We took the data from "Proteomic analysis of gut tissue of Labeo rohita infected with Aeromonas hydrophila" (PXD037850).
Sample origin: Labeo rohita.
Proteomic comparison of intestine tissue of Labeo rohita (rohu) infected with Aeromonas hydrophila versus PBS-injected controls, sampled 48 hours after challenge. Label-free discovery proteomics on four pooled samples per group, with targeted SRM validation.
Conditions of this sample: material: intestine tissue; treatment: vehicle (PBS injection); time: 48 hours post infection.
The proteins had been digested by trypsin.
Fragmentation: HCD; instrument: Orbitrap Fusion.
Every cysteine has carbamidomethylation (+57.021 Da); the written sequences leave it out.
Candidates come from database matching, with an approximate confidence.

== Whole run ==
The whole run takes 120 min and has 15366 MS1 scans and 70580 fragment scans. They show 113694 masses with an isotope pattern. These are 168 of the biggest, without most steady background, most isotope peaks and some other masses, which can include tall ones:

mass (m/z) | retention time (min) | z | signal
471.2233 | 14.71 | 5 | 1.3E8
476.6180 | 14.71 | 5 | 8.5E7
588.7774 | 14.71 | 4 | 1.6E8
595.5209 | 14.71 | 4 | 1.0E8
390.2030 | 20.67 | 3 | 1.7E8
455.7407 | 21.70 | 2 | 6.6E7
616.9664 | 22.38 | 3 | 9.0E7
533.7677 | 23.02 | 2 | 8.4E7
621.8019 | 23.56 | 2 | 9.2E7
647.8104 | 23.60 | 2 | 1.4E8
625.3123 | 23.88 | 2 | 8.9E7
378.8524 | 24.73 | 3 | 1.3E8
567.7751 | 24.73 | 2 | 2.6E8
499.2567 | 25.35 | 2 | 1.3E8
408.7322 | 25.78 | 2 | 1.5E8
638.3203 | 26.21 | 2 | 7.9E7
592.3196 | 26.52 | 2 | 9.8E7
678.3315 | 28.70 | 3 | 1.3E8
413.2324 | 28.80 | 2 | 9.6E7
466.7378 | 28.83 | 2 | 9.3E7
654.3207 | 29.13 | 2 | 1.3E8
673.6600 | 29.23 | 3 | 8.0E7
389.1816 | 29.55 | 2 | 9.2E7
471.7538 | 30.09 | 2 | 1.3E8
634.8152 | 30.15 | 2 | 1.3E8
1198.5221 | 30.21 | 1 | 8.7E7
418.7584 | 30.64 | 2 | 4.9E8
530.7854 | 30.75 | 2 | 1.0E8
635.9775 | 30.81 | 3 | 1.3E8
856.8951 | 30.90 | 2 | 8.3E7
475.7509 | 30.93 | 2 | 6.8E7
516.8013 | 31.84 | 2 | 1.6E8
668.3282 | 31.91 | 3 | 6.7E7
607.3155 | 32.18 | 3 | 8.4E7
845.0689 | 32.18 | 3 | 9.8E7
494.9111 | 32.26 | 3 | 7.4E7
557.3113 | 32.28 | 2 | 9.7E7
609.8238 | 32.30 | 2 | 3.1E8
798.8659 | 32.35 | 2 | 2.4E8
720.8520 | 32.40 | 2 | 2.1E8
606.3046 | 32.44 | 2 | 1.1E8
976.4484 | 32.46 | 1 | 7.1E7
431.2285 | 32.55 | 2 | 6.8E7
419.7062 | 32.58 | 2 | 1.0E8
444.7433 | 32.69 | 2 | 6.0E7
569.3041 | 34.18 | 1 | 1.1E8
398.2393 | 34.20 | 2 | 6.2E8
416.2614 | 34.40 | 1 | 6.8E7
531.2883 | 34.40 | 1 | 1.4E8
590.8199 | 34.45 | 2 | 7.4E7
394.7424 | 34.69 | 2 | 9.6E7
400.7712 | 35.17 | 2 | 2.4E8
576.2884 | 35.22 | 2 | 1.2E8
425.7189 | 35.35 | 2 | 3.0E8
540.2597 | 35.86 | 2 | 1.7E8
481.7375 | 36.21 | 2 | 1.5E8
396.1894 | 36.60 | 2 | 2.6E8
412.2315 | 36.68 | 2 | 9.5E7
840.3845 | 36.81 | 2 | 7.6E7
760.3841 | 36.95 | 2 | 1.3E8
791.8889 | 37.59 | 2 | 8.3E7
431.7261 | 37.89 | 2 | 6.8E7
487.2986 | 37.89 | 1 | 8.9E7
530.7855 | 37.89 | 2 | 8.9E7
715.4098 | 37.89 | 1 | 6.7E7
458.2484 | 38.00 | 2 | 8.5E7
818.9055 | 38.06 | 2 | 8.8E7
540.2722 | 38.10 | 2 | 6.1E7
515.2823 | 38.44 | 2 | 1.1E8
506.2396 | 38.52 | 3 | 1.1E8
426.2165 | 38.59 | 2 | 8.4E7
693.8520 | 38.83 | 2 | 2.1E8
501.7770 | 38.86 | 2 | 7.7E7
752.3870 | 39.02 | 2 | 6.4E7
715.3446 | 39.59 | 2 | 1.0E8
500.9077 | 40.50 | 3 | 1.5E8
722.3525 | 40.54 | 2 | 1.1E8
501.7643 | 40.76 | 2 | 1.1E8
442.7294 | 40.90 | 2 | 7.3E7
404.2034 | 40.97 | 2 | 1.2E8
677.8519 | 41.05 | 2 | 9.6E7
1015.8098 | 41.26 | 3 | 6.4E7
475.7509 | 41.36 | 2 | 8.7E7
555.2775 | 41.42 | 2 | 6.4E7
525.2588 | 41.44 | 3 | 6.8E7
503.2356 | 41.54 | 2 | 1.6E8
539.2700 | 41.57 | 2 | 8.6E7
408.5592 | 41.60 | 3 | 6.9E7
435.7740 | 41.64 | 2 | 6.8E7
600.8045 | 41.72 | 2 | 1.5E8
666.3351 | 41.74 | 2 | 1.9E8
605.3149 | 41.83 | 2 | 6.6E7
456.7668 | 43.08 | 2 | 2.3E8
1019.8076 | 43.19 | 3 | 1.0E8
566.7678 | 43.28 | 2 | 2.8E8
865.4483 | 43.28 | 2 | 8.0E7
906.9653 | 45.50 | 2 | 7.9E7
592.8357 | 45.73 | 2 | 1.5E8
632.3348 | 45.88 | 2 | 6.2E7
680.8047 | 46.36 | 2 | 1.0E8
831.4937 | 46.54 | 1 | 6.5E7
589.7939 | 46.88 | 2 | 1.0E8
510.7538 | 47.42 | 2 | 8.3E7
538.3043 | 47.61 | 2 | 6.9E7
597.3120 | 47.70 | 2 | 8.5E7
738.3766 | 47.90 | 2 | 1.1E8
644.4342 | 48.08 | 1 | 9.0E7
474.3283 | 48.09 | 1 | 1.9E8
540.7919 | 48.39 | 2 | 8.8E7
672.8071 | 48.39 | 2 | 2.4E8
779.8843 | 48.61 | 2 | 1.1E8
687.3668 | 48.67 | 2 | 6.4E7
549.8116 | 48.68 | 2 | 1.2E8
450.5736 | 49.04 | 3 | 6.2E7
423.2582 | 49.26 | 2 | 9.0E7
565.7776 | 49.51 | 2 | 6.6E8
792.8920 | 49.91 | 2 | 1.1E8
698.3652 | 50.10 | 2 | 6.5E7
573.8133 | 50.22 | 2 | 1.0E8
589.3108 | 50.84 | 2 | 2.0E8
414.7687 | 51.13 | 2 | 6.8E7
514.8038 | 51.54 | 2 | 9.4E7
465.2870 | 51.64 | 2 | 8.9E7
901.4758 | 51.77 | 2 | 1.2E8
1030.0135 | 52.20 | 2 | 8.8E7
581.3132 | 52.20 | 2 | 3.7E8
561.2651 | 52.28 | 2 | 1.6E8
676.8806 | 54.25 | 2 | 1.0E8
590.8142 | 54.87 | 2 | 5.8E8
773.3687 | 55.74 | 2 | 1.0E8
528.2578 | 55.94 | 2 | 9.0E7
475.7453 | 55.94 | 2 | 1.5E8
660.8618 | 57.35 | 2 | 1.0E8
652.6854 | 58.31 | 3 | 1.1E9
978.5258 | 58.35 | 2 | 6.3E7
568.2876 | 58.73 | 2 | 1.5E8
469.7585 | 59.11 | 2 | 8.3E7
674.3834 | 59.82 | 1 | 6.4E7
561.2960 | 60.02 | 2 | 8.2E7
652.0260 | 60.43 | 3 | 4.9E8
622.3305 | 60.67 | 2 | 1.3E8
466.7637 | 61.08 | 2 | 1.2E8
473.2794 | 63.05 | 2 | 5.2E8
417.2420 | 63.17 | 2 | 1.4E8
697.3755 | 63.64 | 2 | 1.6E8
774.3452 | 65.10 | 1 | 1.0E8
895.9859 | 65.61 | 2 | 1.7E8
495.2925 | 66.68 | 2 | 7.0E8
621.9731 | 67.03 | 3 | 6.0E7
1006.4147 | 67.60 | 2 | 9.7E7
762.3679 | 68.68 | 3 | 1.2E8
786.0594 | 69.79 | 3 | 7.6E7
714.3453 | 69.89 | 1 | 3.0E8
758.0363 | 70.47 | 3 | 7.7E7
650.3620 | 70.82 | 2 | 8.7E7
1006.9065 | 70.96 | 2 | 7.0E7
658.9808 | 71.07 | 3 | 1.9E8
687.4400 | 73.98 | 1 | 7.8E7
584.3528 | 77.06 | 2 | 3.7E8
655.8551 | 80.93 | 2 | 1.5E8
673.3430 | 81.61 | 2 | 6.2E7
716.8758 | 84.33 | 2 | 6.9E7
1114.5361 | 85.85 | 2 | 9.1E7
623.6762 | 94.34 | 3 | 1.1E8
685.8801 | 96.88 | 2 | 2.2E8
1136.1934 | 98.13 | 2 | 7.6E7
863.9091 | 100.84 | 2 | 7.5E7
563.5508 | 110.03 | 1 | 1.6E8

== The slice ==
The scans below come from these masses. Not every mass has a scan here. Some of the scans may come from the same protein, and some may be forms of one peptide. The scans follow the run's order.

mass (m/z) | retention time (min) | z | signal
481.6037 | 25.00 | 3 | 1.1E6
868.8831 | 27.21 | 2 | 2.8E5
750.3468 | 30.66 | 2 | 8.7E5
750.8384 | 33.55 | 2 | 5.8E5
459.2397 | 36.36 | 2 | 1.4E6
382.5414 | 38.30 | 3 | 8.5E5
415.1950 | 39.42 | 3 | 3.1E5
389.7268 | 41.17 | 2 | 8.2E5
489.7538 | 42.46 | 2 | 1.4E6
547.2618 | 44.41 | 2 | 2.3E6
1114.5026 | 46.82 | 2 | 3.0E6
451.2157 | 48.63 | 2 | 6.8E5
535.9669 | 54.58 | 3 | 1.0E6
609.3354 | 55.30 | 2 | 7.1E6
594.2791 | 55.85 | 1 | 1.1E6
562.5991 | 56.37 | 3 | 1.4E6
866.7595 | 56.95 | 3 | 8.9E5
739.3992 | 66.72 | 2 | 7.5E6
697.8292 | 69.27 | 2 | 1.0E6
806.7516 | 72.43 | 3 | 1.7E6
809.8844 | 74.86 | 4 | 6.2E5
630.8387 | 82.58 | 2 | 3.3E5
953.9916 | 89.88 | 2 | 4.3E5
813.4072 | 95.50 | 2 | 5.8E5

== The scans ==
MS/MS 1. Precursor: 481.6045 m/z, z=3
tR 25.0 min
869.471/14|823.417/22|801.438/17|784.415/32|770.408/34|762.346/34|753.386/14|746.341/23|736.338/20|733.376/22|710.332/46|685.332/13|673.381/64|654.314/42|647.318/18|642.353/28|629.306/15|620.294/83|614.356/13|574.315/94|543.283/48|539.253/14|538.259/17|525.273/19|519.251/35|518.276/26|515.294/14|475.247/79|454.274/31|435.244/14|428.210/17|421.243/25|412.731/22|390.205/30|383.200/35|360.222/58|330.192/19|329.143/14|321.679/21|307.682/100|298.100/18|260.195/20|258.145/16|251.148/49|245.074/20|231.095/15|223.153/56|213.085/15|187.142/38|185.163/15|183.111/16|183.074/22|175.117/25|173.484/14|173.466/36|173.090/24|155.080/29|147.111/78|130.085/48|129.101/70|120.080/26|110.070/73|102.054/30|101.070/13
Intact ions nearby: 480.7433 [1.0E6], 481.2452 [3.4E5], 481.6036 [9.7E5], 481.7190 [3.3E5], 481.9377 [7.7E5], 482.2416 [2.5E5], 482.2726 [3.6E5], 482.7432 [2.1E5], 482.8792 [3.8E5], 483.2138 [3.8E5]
Labelled peaks:
- y1, 147.11
- y5, 475.25
- y6, 574.32
- y7, 673.38
- b9, 770.41
- b10, 869.47
- b10(2+), 435.24
- y1-18, 129.10
- y1-17, 130.09
- y9-17(2+), 421.24
- b9-17, 753.39
- int VGGD, 329.14
Proposed sequence: KSPSAGGGKVVVGGDK
Est. probability: 0.85
Could also be: something unlisted (0.15)

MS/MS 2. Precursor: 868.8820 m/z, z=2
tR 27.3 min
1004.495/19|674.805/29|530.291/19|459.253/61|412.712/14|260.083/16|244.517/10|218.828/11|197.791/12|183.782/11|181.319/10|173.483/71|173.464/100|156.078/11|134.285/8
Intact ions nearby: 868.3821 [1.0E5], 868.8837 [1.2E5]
Labelled peaks:
- y5, 459.25
- y6, 530.29
- y12, 1004.50
- y15(2+), 674.81
- b3, 260.08
Proposed sequence: SGDAGPSCSSSAAAAPGSAK picked at isotope +1
Est. probability: 0.90

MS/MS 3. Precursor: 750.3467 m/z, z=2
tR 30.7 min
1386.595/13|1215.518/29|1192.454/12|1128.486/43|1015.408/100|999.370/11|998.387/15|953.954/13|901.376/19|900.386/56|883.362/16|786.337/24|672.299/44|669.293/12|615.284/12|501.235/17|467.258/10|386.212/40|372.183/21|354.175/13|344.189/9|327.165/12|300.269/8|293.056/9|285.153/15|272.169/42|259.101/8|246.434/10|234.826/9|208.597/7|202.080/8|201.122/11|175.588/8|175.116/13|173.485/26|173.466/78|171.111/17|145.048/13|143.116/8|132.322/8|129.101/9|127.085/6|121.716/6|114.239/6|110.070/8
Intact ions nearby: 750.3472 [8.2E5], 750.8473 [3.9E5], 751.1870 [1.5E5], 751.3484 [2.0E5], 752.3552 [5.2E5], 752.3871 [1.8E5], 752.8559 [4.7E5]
Labelled peaks:
- y1, 175.12
- y2, 272.17
- y3, 386.21
- y4, 501.24
- y5, 615.28
- y6, 672.30
- y7, 786.34
- y8, 900.39
- y9, 1015.41
- y10, 1128.49
- y11, 1215.52
- y13, 1386.60
- b2, 171.11
- b3, 285.15
- b4, 372.18
- y8-17, 883.36
- y9-17, 998.39
- b4-18, 354.18
- b5-18, 467.26
- a2, 143.12
- a4, 344.19
- int SL, 201.12
- int NS, 202.08
- int GNS, 259.10
Proposed sequence: IGNSLDNNGNDNPR
Est. probability: 0.99

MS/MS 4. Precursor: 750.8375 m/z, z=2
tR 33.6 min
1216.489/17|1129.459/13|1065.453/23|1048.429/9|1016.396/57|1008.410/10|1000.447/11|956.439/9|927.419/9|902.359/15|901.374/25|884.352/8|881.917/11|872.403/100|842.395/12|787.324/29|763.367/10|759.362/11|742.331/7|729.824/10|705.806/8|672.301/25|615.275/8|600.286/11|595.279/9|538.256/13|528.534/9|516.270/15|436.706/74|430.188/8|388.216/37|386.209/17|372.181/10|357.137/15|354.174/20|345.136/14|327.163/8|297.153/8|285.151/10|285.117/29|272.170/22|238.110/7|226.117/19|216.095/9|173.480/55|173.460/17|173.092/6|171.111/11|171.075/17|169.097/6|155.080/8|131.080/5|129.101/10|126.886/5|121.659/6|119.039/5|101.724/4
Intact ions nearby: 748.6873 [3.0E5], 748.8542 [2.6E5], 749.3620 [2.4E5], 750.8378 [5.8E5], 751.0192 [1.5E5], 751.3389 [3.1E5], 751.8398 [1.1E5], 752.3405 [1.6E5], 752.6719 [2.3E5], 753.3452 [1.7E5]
Relative to scan 3, this peptide measures about 0.98 Da heavier. Recurring here: scan 3's b2, b3, b4, y2, y3, y5 and y6. Shifted by that mass: that scan's y7 to 787.32, y8 to 901.37, y9 to 1016.40, y10 to 1129.46, y11 to 1216.49.
Labelled peaks:
- y2, 272.17
- y3, 386.21
- y5, 615.28
- y6, 672.30
- y7, 787.32
- y8, 901.37
- y9, 1016.40
- y10, 1129.46
- y11, 1216.49
- b2, 171.11
- b3, 285.15
- b4, 372.18
- b6, 600.29
- b10, 1000.45
- y8-17, 884.35
- b4-18, 354.17
- prec-17(2+), 742.33
- int NSLD, 430.19
Proposed sequence: IGNSLDNN(+0.98)GNDNPR
Est. probability: 0.99

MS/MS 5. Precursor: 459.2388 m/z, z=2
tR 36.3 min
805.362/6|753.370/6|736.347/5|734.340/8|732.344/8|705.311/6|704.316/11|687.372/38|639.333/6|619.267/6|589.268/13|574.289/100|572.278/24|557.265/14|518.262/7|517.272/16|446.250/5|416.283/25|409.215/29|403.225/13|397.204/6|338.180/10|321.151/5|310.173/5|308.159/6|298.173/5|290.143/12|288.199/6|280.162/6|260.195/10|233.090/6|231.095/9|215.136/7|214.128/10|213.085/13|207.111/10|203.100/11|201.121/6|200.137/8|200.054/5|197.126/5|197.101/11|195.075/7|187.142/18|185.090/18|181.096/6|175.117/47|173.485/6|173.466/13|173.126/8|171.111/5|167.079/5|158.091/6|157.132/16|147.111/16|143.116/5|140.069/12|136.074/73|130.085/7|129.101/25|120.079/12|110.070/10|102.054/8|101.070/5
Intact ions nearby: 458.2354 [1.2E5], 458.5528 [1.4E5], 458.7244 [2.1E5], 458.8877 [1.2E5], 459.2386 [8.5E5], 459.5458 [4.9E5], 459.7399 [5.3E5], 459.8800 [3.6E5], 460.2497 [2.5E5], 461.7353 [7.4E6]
Labelled peaks:
- y1, 175.12
- y2, 290.14
- y3, 403.23
- y4, 517.27
- y5, 574.29
- y6, 687.37
- b2, 231.10
- y1-17, 158.09
- y5-17, 557.27
- b2-18, 213.09
- a1, 102.05
- a2, 203.10
Proposed sequence: ETIGNLDR
Est. probability: 0.99

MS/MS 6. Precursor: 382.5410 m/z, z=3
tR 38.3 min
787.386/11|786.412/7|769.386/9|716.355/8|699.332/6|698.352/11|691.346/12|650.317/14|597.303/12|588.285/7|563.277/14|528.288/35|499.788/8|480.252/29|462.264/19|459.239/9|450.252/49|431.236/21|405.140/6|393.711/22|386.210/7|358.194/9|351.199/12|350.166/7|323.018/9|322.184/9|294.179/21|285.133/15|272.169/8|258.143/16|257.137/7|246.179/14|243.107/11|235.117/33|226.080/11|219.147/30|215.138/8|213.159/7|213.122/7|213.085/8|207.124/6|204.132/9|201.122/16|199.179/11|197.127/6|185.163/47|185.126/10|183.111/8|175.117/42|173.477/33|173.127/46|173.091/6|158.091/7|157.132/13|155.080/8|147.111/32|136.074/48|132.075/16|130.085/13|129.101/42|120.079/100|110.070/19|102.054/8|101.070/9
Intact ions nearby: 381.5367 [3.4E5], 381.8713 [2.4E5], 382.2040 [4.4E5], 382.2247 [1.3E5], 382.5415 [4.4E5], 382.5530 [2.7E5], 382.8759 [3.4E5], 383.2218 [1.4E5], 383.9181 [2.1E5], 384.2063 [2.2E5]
Labelled peaks:
- y1, 147.11
- y2, 294.18
- y3, 431.24
- y4, 528.29
- y5, 691.35
- b2, 213.16
- y1-18, 129.10
- y1-17, 130.09
- b6-17, 698.35
- a2, 185.16
- Imm-Q, 101.07
- Imm-H, 110.07
- Imm-F, 120.08
- Imm-Y, 136.07
Proposed sequence: VINQYPHFK
Est. probability: 0.95

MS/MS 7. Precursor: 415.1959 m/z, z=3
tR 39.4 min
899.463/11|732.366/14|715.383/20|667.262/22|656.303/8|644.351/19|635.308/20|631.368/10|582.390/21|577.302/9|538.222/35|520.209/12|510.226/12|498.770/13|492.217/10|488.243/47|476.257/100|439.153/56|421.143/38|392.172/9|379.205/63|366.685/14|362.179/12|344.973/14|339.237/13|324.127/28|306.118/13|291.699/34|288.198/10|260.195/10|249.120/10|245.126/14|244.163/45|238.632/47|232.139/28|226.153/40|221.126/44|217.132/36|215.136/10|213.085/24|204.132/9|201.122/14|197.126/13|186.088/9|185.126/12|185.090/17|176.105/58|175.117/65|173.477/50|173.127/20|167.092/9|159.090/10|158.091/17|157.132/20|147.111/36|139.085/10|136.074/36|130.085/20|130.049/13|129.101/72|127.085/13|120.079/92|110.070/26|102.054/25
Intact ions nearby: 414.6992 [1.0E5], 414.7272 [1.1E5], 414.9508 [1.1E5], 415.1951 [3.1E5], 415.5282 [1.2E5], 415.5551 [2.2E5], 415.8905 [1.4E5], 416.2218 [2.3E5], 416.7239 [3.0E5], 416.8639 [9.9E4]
Labelled peaks: none
Proposed sequence: no reliable match

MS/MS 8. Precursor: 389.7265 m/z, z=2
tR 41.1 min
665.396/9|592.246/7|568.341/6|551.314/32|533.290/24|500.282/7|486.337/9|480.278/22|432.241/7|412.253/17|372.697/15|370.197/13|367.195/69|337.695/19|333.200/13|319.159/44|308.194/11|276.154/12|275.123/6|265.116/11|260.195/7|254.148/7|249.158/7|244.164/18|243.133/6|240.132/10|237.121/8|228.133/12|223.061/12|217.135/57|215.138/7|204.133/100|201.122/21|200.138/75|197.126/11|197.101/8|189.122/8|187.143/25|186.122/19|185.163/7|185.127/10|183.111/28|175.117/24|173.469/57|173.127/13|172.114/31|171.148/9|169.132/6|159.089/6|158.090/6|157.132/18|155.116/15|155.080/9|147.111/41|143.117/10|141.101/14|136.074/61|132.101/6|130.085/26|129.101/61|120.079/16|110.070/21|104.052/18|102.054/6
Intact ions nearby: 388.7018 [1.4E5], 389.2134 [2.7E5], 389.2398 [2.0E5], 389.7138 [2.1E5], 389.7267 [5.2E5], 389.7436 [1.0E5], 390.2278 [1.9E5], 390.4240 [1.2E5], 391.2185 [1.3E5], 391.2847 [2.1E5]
Labelled peaks:
- y1, 147.11
- y2, 204.13
- y3, 367.20
- y4, 480.28
- y5, 551.31
- b2, 228.13
- b4, 412.25
- y1-18, 129.10
- y1-17, 130.09
- y2-18, 186.12
- a2, 200.14
- Imm-Y, 136.07
Proposed sequence: NLALYGK
Est. probability: 0.50
Could also be: NIALYGK (0.50)

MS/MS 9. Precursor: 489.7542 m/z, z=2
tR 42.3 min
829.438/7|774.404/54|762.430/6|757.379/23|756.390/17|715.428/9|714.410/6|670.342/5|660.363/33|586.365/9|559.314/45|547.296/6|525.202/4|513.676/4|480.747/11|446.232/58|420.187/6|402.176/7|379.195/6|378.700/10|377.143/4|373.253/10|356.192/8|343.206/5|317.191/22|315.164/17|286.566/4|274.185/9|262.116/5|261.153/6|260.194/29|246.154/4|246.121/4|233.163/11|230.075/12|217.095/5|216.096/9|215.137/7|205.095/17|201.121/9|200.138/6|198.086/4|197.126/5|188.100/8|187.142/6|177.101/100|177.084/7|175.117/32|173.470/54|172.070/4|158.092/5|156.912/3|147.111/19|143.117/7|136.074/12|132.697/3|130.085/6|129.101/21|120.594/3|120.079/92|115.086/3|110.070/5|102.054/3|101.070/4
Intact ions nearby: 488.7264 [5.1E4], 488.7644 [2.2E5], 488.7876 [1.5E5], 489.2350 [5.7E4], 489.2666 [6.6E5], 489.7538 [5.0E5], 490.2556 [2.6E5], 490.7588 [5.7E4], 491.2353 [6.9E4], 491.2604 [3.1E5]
Labelled peaks:
- y1, 175.12
- y2, 246.15
- y3, 317.19
- y4, 446.23
- y5, 559.31
- y6, 660.36
- y7, 774.40
- b2, 205.10
- b4, 420.19
- y1-17, 158.09
- y7-18, 756.39
- y7-17, 757.38
- y7-18(2+), 378.70
- y7-17(2+), 379.20
- b4-18, 402.18
- a2, 177.10
- prec-18(2+), 480.75
- int TL-28, 187.14
- int NT-28, 188.10
- int TL-18, 197.13
- int NT-18, 198.09
- int TL, 215.14
- int NT, 216.10
- int FN, 262.12
- Imm-E, 102.05
- Imm-F, 120.08
Proposed sequence: GFNTLEAAR
Est. probability: 0.99

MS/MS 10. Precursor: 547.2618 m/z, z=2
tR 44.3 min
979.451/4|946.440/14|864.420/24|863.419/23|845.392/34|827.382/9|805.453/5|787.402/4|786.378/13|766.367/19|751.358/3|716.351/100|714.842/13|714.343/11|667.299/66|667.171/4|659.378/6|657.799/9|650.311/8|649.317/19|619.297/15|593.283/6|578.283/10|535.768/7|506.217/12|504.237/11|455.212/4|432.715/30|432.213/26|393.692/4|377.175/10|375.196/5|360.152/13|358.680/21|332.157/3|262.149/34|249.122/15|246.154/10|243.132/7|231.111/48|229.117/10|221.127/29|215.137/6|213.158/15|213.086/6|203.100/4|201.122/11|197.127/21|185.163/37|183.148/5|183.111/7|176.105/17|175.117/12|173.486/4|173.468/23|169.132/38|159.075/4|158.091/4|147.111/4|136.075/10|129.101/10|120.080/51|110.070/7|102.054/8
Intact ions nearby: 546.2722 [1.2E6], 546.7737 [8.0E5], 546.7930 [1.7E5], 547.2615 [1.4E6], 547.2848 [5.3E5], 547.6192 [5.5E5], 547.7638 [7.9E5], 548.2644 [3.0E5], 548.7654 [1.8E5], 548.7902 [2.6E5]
Labelled peaks:
- y1, 175.12
- y2, 262.15
- y3, 377.18
- y4, 506.22
- y5, 619.30
- y6, 716.35
- y6(2+), 358.68
- y7, 845.39
- y8, 946.44
- b2, 249.12
- y1-17, 158.09
- y7-18, 827.38
- b2-18, 231.11
- b3-18, 360.15
- a2, 221.13
- int LE-28, 215.14
- int LE, 243.13
- int PLED, 455.21
- Imm-E, 102.05
- Imm-F, 120.08
Proposed sequence: FTEPLEDSR
Est. probability: 0.99
Probable co-eluting peptide: LDPVYEEAR [z=2] - b2 229.12, y2 246.15, y3 375.20, y4 504.24, y5 667.30, y6 766.37, y7 863.42

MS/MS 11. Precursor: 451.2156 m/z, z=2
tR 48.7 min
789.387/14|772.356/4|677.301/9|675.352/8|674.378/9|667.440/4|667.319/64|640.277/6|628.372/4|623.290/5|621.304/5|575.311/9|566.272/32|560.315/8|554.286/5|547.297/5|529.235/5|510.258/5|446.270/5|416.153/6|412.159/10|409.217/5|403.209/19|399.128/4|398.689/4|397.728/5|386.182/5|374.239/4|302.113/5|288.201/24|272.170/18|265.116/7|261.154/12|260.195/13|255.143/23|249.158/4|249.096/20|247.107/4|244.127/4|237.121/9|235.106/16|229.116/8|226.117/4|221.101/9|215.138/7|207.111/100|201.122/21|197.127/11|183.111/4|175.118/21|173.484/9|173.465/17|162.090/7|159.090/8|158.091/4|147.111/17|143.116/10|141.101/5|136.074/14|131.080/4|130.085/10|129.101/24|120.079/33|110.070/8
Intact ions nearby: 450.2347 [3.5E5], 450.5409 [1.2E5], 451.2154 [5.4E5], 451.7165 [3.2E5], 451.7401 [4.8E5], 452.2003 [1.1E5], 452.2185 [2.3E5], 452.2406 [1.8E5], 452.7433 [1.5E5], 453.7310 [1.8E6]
Labelled peaks:
- y1, 175.12
- y2, 272.17
- y3, 403.21
- y4, 566.27
- y5, 667.32
- b2, 235.11
- y1-17, 158.09
- y2-17, 255.14
- y3-17, 386.18
- y6-18(2+), 398.69
- a2, 207.11
- int TY-28, 237.12
- int TY-18, 247.11
- int TY, 265.12
- Imm-F, 120.08
- Imm-Y, 136.07
Proposed sequence: SFTYMPR
Est. probability: 0.99
Probable co-eluting peptide: INDWLNK [z=2] - y1 147.11, y2 261.15, y3 374.24, b4 529.24, y4 560.32, y6 789.39

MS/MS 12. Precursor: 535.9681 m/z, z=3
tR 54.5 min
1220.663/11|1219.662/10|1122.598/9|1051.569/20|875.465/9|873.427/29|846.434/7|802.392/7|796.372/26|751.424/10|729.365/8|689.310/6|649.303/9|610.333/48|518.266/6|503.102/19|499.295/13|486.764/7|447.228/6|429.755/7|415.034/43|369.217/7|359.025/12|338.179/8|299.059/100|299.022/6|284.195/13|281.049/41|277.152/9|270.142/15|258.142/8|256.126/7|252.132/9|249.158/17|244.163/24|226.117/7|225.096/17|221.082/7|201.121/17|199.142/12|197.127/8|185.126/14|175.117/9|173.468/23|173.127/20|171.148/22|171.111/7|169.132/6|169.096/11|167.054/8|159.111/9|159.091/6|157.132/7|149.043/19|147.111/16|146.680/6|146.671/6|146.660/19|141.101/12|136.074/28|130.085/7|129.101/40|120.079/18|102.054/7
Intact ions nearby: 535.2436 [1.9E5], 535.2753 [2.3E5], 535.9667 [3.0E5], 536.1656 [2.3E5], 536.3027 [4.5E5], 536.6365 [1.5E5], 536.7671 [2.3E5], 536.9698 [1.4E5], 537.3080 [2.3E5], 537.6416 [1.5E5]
Labelled peaks:
- y1, 147.11
- y6, 751.42
- y10, 1051.57
- y11, 1122.60
- y12, 1219.66
- y12(2+), 610.33
- b2, 201.12
- y1-18, 129.10
- y1-17, 130.09
- b3-18, 270.14
- b4-18, 369.22
- a2, 173.13
- int PAG, 226.12
- Imm-F, 120.08
- y12 13C, 1220.66
Proposed sequence: ISSVPAGGSVTFDLKK
Est. probability: 0.90

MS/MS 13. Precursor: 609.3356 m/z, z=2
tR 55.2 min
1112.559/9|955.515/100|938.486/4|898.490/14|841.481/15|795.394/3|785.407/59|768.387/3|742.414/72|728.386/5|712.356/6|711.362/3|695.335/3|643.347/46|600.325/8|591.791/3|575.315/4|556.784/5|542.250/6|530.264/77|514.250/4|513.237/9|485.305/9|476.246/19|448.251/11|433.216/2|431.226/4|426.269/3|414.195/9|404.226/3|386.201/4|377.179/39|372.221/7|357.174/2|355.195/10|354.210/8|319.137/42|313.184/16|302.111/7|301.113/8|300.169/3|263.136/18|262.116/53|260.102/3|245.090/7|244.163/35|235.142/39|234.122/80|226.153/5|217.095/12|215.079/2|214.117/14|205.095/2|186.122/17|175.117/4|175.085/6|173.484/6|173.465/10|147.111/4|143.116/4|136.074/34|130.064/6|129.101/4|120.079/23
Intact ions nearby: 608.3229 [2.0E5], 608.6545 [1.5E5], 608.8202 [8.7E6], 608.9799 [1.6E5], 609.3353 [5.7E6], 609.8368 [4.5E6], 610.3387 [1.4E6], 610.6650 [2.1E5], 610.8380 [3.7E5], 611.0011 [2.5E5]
Labelled peaks:
- y1, 175.12
- y4, 433.22
- y5, 530.26
- y6, 643.35
- y7, 742.41
- y8, 841.48
- y9, 955.52
- b2, 263.14
- b3, 377.18
- b4, 476.25
- b5, 575.32
- y5-17, 513.24
- a2, 235.14
- a4, 448.25
- prec-18(2+), 600.33
- int VN-28, 186.12
- int VN, 214.12
- int VNV, 313.18
- int IPGS, 355.20
- int NVVI, 426.27
- Imm-Y, 136.07
Proposed sequence: YVNVVIPGSNR
Est. probability: 0.99

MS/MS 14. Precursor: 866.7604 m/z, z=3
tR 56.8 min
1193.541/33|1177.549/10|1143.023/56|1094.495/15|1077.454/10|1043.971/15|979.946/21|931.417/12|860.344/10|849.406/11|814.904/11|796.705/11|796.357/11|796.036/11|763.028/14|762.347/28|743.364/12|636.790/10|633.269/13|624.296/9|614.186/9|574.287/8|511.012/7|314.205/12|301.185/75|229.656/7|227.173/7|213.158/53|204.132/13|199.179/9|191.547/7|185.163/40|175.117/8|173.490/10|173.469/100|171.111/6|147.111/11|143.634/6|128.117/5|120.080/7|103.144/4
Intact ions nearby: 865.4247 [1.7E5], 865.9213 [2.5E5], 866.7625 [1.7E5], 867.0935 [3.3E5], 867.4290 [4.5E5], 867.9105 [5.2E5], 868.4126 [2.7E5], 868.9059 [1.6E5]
Labelled peaks:
- y1, 147.11
- y2, 204.13
- y3, 301.19
- y17(2+), 979.95
- y18(2+), 1043.97
- y19(2+), 1094.50
- y20(2+), 1143.02
- y20(3+), 762.35
- y21(2+), 1193.54
- y21(3+), 796.04
- b2, 213.16
- b3, 314.21
- a2, 185.16
Proposed sequence: VLTPTQVQNRPTSVEWEGCDPGK
Est. probability: 0.90

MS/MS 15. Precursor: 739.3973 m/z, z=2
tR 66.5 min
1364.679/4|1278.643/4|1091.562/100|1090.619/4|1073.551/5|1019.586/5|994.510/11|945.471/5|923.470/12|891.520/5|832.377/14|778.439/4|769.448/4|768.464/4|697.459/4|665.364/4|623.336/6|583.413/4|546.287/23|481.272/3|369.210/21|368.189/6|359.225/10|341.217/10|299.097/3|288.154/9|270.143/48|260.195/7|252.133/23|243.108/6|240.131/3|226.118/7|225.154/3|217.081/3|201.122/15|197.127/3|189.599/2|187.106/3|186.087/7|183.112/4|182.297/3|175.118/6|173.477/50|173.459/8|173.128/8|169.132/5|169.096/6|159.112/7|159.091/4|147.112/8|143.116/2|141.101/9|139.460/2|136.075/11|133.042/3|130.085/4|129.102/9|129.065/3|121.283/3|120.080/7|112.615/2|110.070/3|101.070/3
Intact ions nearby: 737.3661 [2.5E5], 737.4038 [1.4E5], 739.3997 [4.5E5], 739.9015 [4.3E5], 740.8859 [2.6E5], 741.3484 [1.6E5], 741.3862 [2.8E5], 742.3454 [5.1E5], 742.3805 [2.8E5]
Relative to scan 12, this peptide measures about 128.10 Da lighter. The peaks in common include that scan's b2 and y1. Moved by the same mass, divided by the ion's charge: that scan's y6 to 623.34 (y5 here), y10 to 923.47 (y9 here), y11 to 994.51 (y10 here), y12 to 1091.56 (y11 here), y12(2+) to 546.29 (y11(2+) here).
Labelled peaks:
- y1, 147.11
- y2, 260.20
- y5, 623.34
- y9, 923.47
- y10, 994.51
- y11, 1091.56
- y11(2+), 546.29
- b2, 201.12
- b3, 288.15
- y1-18, 129.10
- y1-17, 130.09
- y11-18, 1073.55
- b2-18, 183.11
- b3-18, 270.14
- b4-18, 369.21
- a2, 173.13
- int AG-28, 101.07
- int AG, 129.07
- int PA-28, 141.10
- int SV-28, 159.11
- int PA, 169.10
- int VP-28, 169.13
- int AGG, 186.09
- int SV, 187.11
- int VP, 197.13
- int PAG, 226.12
- Imm-F, 120.08
Proposed sequence: ISSVPAGGSVTFDLK
Est. probability: 0.99

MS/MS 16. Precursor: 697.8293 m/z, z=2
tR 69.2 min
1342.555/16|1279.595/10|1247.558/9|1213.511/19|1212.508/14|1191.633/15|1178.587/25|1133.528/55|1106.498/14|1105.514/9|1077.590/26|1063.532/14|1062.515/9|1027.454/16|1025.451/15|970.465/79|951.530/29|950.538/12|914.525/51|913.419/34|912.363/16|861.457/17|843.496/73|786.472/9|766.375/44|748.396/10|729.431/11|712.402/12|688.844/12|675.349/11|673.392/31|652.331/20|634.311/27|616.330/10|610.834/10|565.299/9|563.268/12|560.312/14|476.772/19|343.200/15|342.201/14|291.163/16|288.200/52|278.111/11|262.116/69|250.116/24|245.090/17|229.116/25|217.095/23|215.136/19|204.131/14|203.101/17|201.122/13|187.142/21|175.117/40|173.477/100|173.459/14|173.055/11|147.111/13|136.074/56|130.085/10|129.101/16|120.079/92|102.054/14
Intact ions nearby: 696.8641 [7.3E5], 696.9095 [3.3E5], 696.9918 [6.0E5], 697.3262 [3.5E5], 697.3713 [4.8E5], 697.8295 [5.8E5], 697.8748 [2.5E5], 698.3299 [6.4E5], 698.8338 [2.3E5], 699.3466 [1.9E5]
Labelled peaks:
- y1, 175.12
- y2, 288.20
- y4, 565.30
- y5, 652.33
- y6, 766.38
- y8, 970.47
- y9, 1133.53
- y10, 1247.56
- b2, 262.12
- b2-17, 245.09
- Imm-F, 120.08
- Imm-Y, 136.07
Proposed sequence: FNYGFNSNYLR
Est. probability: 0.99

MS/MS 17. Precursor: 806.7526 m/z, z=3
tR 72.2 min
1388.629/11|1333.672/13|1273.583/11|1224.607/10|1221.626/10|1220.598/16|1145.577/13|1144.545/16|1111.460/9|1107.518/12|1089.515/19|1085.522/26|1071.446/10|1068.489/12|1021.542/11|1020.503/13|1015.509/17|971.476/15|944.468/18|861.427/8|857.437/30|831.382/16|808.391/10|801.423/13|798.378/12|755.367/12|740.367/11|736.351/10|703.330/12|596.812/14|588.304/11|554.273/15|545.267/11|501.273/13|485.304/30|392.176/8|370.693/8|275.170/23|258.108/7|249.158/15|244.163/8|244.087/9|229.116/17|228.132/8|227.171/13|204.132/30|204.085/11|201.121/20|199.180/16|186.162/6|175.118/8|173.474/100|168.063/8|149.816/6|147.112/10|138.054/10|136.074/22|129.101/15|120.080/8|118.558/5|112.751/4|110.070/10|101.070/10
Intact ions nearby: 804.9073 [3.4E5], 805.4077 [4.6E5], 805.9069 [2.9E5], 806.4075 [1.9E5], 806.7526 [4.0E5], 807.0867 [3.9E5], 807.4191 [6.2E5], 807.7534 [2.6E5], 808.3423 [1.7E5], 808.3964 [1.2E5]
Labelled peaks:
- y1, 147.11
- y2, 204.13
- y3, 275.17
- y5, 485.30
- y9, 857.44
- y10, 971.48
- y11, 1085.52
- b2, 229.12
- b7, 736.35
- b10, 1020.50
- b11, 1107.52
- b11(2+), 554.27
- y1-18, 129.10
- y11-17, 1068.49
- y23-17(2+), 1144.55
- b11-18, 1089.52
- b11-18(2+), 545.27
- a2, 201.12
- int GAE, 258.11
- Imm-H, 110.07
Proposed sequence: LDGAEIHIGNSLLNNGNSNPLAGK
Est. probability: 0.90

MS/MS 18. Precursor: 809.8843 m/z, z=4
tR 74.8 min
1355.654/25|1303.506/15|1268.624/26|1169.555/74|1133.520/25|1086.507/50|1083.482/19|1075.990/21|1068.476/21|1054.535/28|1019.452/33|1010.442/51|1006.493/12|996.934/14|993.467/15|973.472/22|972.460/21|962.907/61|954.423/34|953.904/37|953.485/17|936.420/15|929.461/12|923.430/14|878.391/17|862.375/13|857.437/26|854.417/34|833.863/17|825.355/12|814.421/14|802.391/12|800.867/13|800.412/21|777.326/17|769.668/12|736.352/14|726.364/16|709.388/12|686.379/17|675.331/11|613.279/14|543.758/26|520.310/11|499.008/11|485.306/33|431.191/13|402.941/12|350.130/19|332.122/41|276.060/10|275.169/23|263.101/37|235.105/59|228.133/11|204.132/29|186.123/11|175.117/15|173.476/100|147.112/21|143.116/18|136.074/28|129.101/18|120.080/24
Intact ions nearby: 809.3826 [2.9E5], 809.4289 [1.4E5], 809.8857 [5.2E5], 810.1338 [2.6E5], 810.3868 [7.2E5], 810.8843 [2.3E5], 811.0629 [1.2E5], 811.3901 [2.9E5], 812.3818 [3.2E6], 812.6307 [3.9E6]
Compared with scan 17, this peptide measures about 818.27 Da heavier. Recurring here: scan 17's y1, y2, y3, y5 and y9.
Labelled peaks:
- y1, 147.11
- y2, 204.13
- y3, 275.17
- y5, 485.31
- y7, 686.38
- y8, 800.41
- y9, 857.44
- y10, 972.46
- y11, 1086.51
- y11(2+), 543.76
- b2, 276.06
- b11, 1303.51
- b13(2+), 777.33
- b14(2+), 833.86
- b15(2+), 862.38
- b17(2+), 962.91
- b18(2+), 1019.45
- b19(2+), 1075.99
- y1-18, 129.10
- y2-18, 186.12
- b14-17(2+), 825.36
- b17-18(2+), 953.90
- b18-18(2+), 1010.44
- y10 13C, 973.47
Proposed sequence: DCCPERLDGAEIHIGNSLLNN(+0.98)GNSNPLAGK
Est. probability: 0.85
Could also be: something unlisted (0.15)

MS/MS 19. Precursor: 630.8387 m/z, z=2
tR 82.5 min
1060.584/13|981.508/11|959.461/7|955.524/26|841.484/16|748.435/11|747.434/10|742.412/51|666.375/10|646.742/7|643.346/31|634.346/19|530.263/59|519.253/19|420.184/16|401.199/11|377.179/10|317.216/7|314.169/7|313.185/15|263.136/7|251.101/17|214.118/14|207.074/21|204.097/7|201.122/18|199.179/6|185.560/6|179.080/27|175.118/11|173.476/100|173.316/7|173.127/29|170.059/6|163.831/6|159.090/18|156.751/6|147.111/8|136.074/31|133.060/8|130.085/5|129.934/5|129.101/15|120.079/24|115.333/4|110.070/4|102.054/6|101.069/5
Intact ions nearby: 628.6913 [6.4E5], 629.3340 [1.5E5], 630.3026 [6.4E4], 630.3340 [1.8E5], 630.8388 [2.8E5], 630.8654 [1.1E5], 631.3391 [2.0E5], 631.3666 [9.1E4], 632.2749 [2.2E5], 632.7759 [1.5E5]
Relative to scan 13, the neutral mass is about 43.01 Da heavier. Shared peaks include scan 13's y1, y5, y6, y7, y8 and y9. Moved by the same mass: scan 13's b3 to 420.18, b4 to 519.25.
Labelled peaks:
- y1, 175.12
- y5, 530.26
- y6, 643.35
- y7, 742.41
- y8, 841.48
- y9, 955.52
- b1, 207.07
- b3, 420.18
- b4, 519.25
- a1, 179.08
- int VNV, 313.19
- Imm-Y, 136.07
Proposed sequence: (+43.01)-YVNVVIPGSNR
Est. probability: 0.90

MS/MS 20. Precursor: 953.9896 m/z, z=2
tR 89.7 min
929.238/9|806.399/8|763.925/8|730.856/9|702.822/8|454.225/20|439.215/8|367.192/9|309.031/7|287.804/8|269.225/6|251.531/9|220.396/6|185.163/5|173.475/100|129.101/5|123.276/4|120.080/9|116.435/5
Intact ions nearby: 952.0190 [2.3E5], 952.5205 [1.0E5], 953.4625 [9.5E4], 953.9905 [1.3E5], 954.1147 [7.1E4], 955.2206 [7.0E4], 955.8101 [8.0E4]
Labelled peaks: none
Proposed sequence: not identified

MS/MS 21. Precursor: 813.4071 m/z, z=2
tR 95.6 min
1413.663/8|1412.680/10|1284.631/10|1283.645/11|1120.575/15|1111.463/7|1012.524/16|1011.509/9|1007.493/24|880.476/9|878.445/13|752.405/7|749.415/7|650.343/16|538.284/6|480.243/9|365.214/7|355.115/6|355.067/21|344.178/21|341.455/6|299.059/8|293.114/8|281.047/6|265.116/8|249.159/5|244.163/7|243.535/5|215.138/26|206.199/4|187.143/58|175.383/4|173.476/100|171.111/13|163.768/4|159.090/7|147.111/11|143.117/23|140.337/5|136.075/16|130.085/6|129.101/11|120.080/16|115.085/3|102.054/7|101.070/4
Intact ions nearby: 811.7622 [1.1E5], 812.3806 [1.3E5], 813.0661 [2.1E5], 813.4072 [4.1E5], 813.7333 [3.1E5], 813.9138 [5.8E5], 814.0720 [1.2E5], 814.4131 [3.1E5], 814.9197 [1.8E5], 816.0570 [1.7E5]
Labelled peaks:
- y1, 147.11
- y4, 538.28
- y6, 752.41
- y7, 880.48
- y8, 1011.51
- b2, 171.11
- y1-18, 129.10
- y1-17, 130.09
- a2, 143.12
- Imm-Q, 101.07
- Imm-E, 102.05
- Imm-Y, 136.08
Proposed sequence: GLEDSIMQTIEYVK
Est. probability: 0.90

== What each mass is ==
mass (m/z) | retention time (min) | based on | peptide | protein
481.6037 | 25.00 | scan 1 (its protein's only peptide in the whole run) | KSPSAGGGKVVVGGDK | Chromodomain-helicase-DNA-binding 8 isoform X1 (A0A498NGP3) (rests on one peptide)
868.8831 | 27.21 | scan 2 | SGDAGPSCSSSAAAAPGSAK picked at isotope +1 | protein-serine/threonine phosphatase (A0ABQ8M3R2)
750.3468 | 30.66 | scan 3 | IGNSLDNNGNDNPR | Fucolectin tachylectin-4 pentraxin-1 domain-containing protein (A0A498MNV1)
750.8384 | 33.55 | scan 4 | IGNSLDNN(+0.98)GNDNPR | Fucolectin tachylectin-4 pentraxin-1 domain-containing protein (A0A498MNV1)
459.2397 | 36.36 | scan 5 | ETIGNLDR | Epoxide hydrolase (A0A498LYU7)
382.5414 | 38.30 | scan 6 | VINQYPHFK | Epoxide hydrolase (A0A498LYU7)
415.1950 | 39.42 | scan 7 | unknown | -
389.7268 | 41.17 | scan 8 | NLALYGK (I or L uncertain) | Fucolectin tachylectin-4 pentraxin-1 domain-containing protein (A0A498MNV1)
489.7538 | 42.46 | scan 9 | GFNTLEAAR | Epoxide hydrolase (A0A498LYU7)
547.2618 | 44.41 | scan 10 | FTEPLEDSR | Epoxide hydrolase (A0A498LYU7)
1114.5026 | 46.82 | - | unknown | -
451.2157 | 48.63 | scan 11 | SFTYMPR | Epoxide hydrolase (A0A498LYU7)
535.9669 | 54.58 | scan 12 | ISSVPAGGSVTFDLKK | Fucolectin tachylectin-4 pentraxin-1 domain-containing protein (A0A498MNV1)
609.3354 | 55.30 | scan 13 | YVNVVIPGSNR | Fucolectin tachylectin-4 pentraxin-1 domain-containing protein (A0A498MNV1)
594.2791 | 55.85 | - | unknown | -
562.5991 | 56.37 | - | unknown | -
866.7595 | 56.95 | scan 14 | VLTPTQVQNRPTSVEWEGCDPGK | Phosphatidylethanolamine-binding 1 (A0A498NG47)
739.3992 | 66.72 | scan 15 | ISSVPAGGSVTFDLK | Fucolectin tachylectin-4 pentraxin-1 domain-containing protein (A0A498MNV1)
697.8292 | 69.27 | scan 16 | FNYGFNSNYLR | Epoxide hydrolase (A0A498LYU7)
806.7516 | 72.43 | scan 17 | LDGAEIHIGNSLLNNGNSNPLAGK | Fucolectin tachylectin-4 pentraxin-1 domain-containing protein (A0A498MNV1)
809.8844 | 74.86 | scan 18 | DCCPERLDGAEIHIGNSLLNN(+0.98)GNSNPLAGK | Fucolectin tachylectin-4 pentraxin-1 domain-containing protein (A0A498MNV1)
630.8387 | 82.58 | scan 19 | (+43.01)-YVNVVIPGSNR | Fucolectin tachylectin-4 pentraxin-1 domain-containing protein (A0A498MNV1)
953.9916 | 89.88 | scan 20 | unknown | -
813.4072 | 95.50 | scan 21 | GLEDSIMQTIEYVK | Epoxide hydrolase (A0A498LYU7)

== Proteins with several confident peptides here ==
- Scans 3, 4, 8, 12, 13, 15, 17, 18 and 19: 7 peptides of Fucolectin tachylectin-4 pentraxin-1 domain-containing protein (ROHU_025076, A0A498MNV1). These scans cover residues 27-33, 98-127, 257-270, 482-497 and 503-513 of its 560 residues.
- Scans 5, 6, 9, 10, 11, 16 and 21: 7 peptides of Epoxide hydrolase (ROHU_030645, A0A498LYU7). These scans cover residues 2-23, 96-115, 133-141, 146-154 and 264-270 of its 442 residues.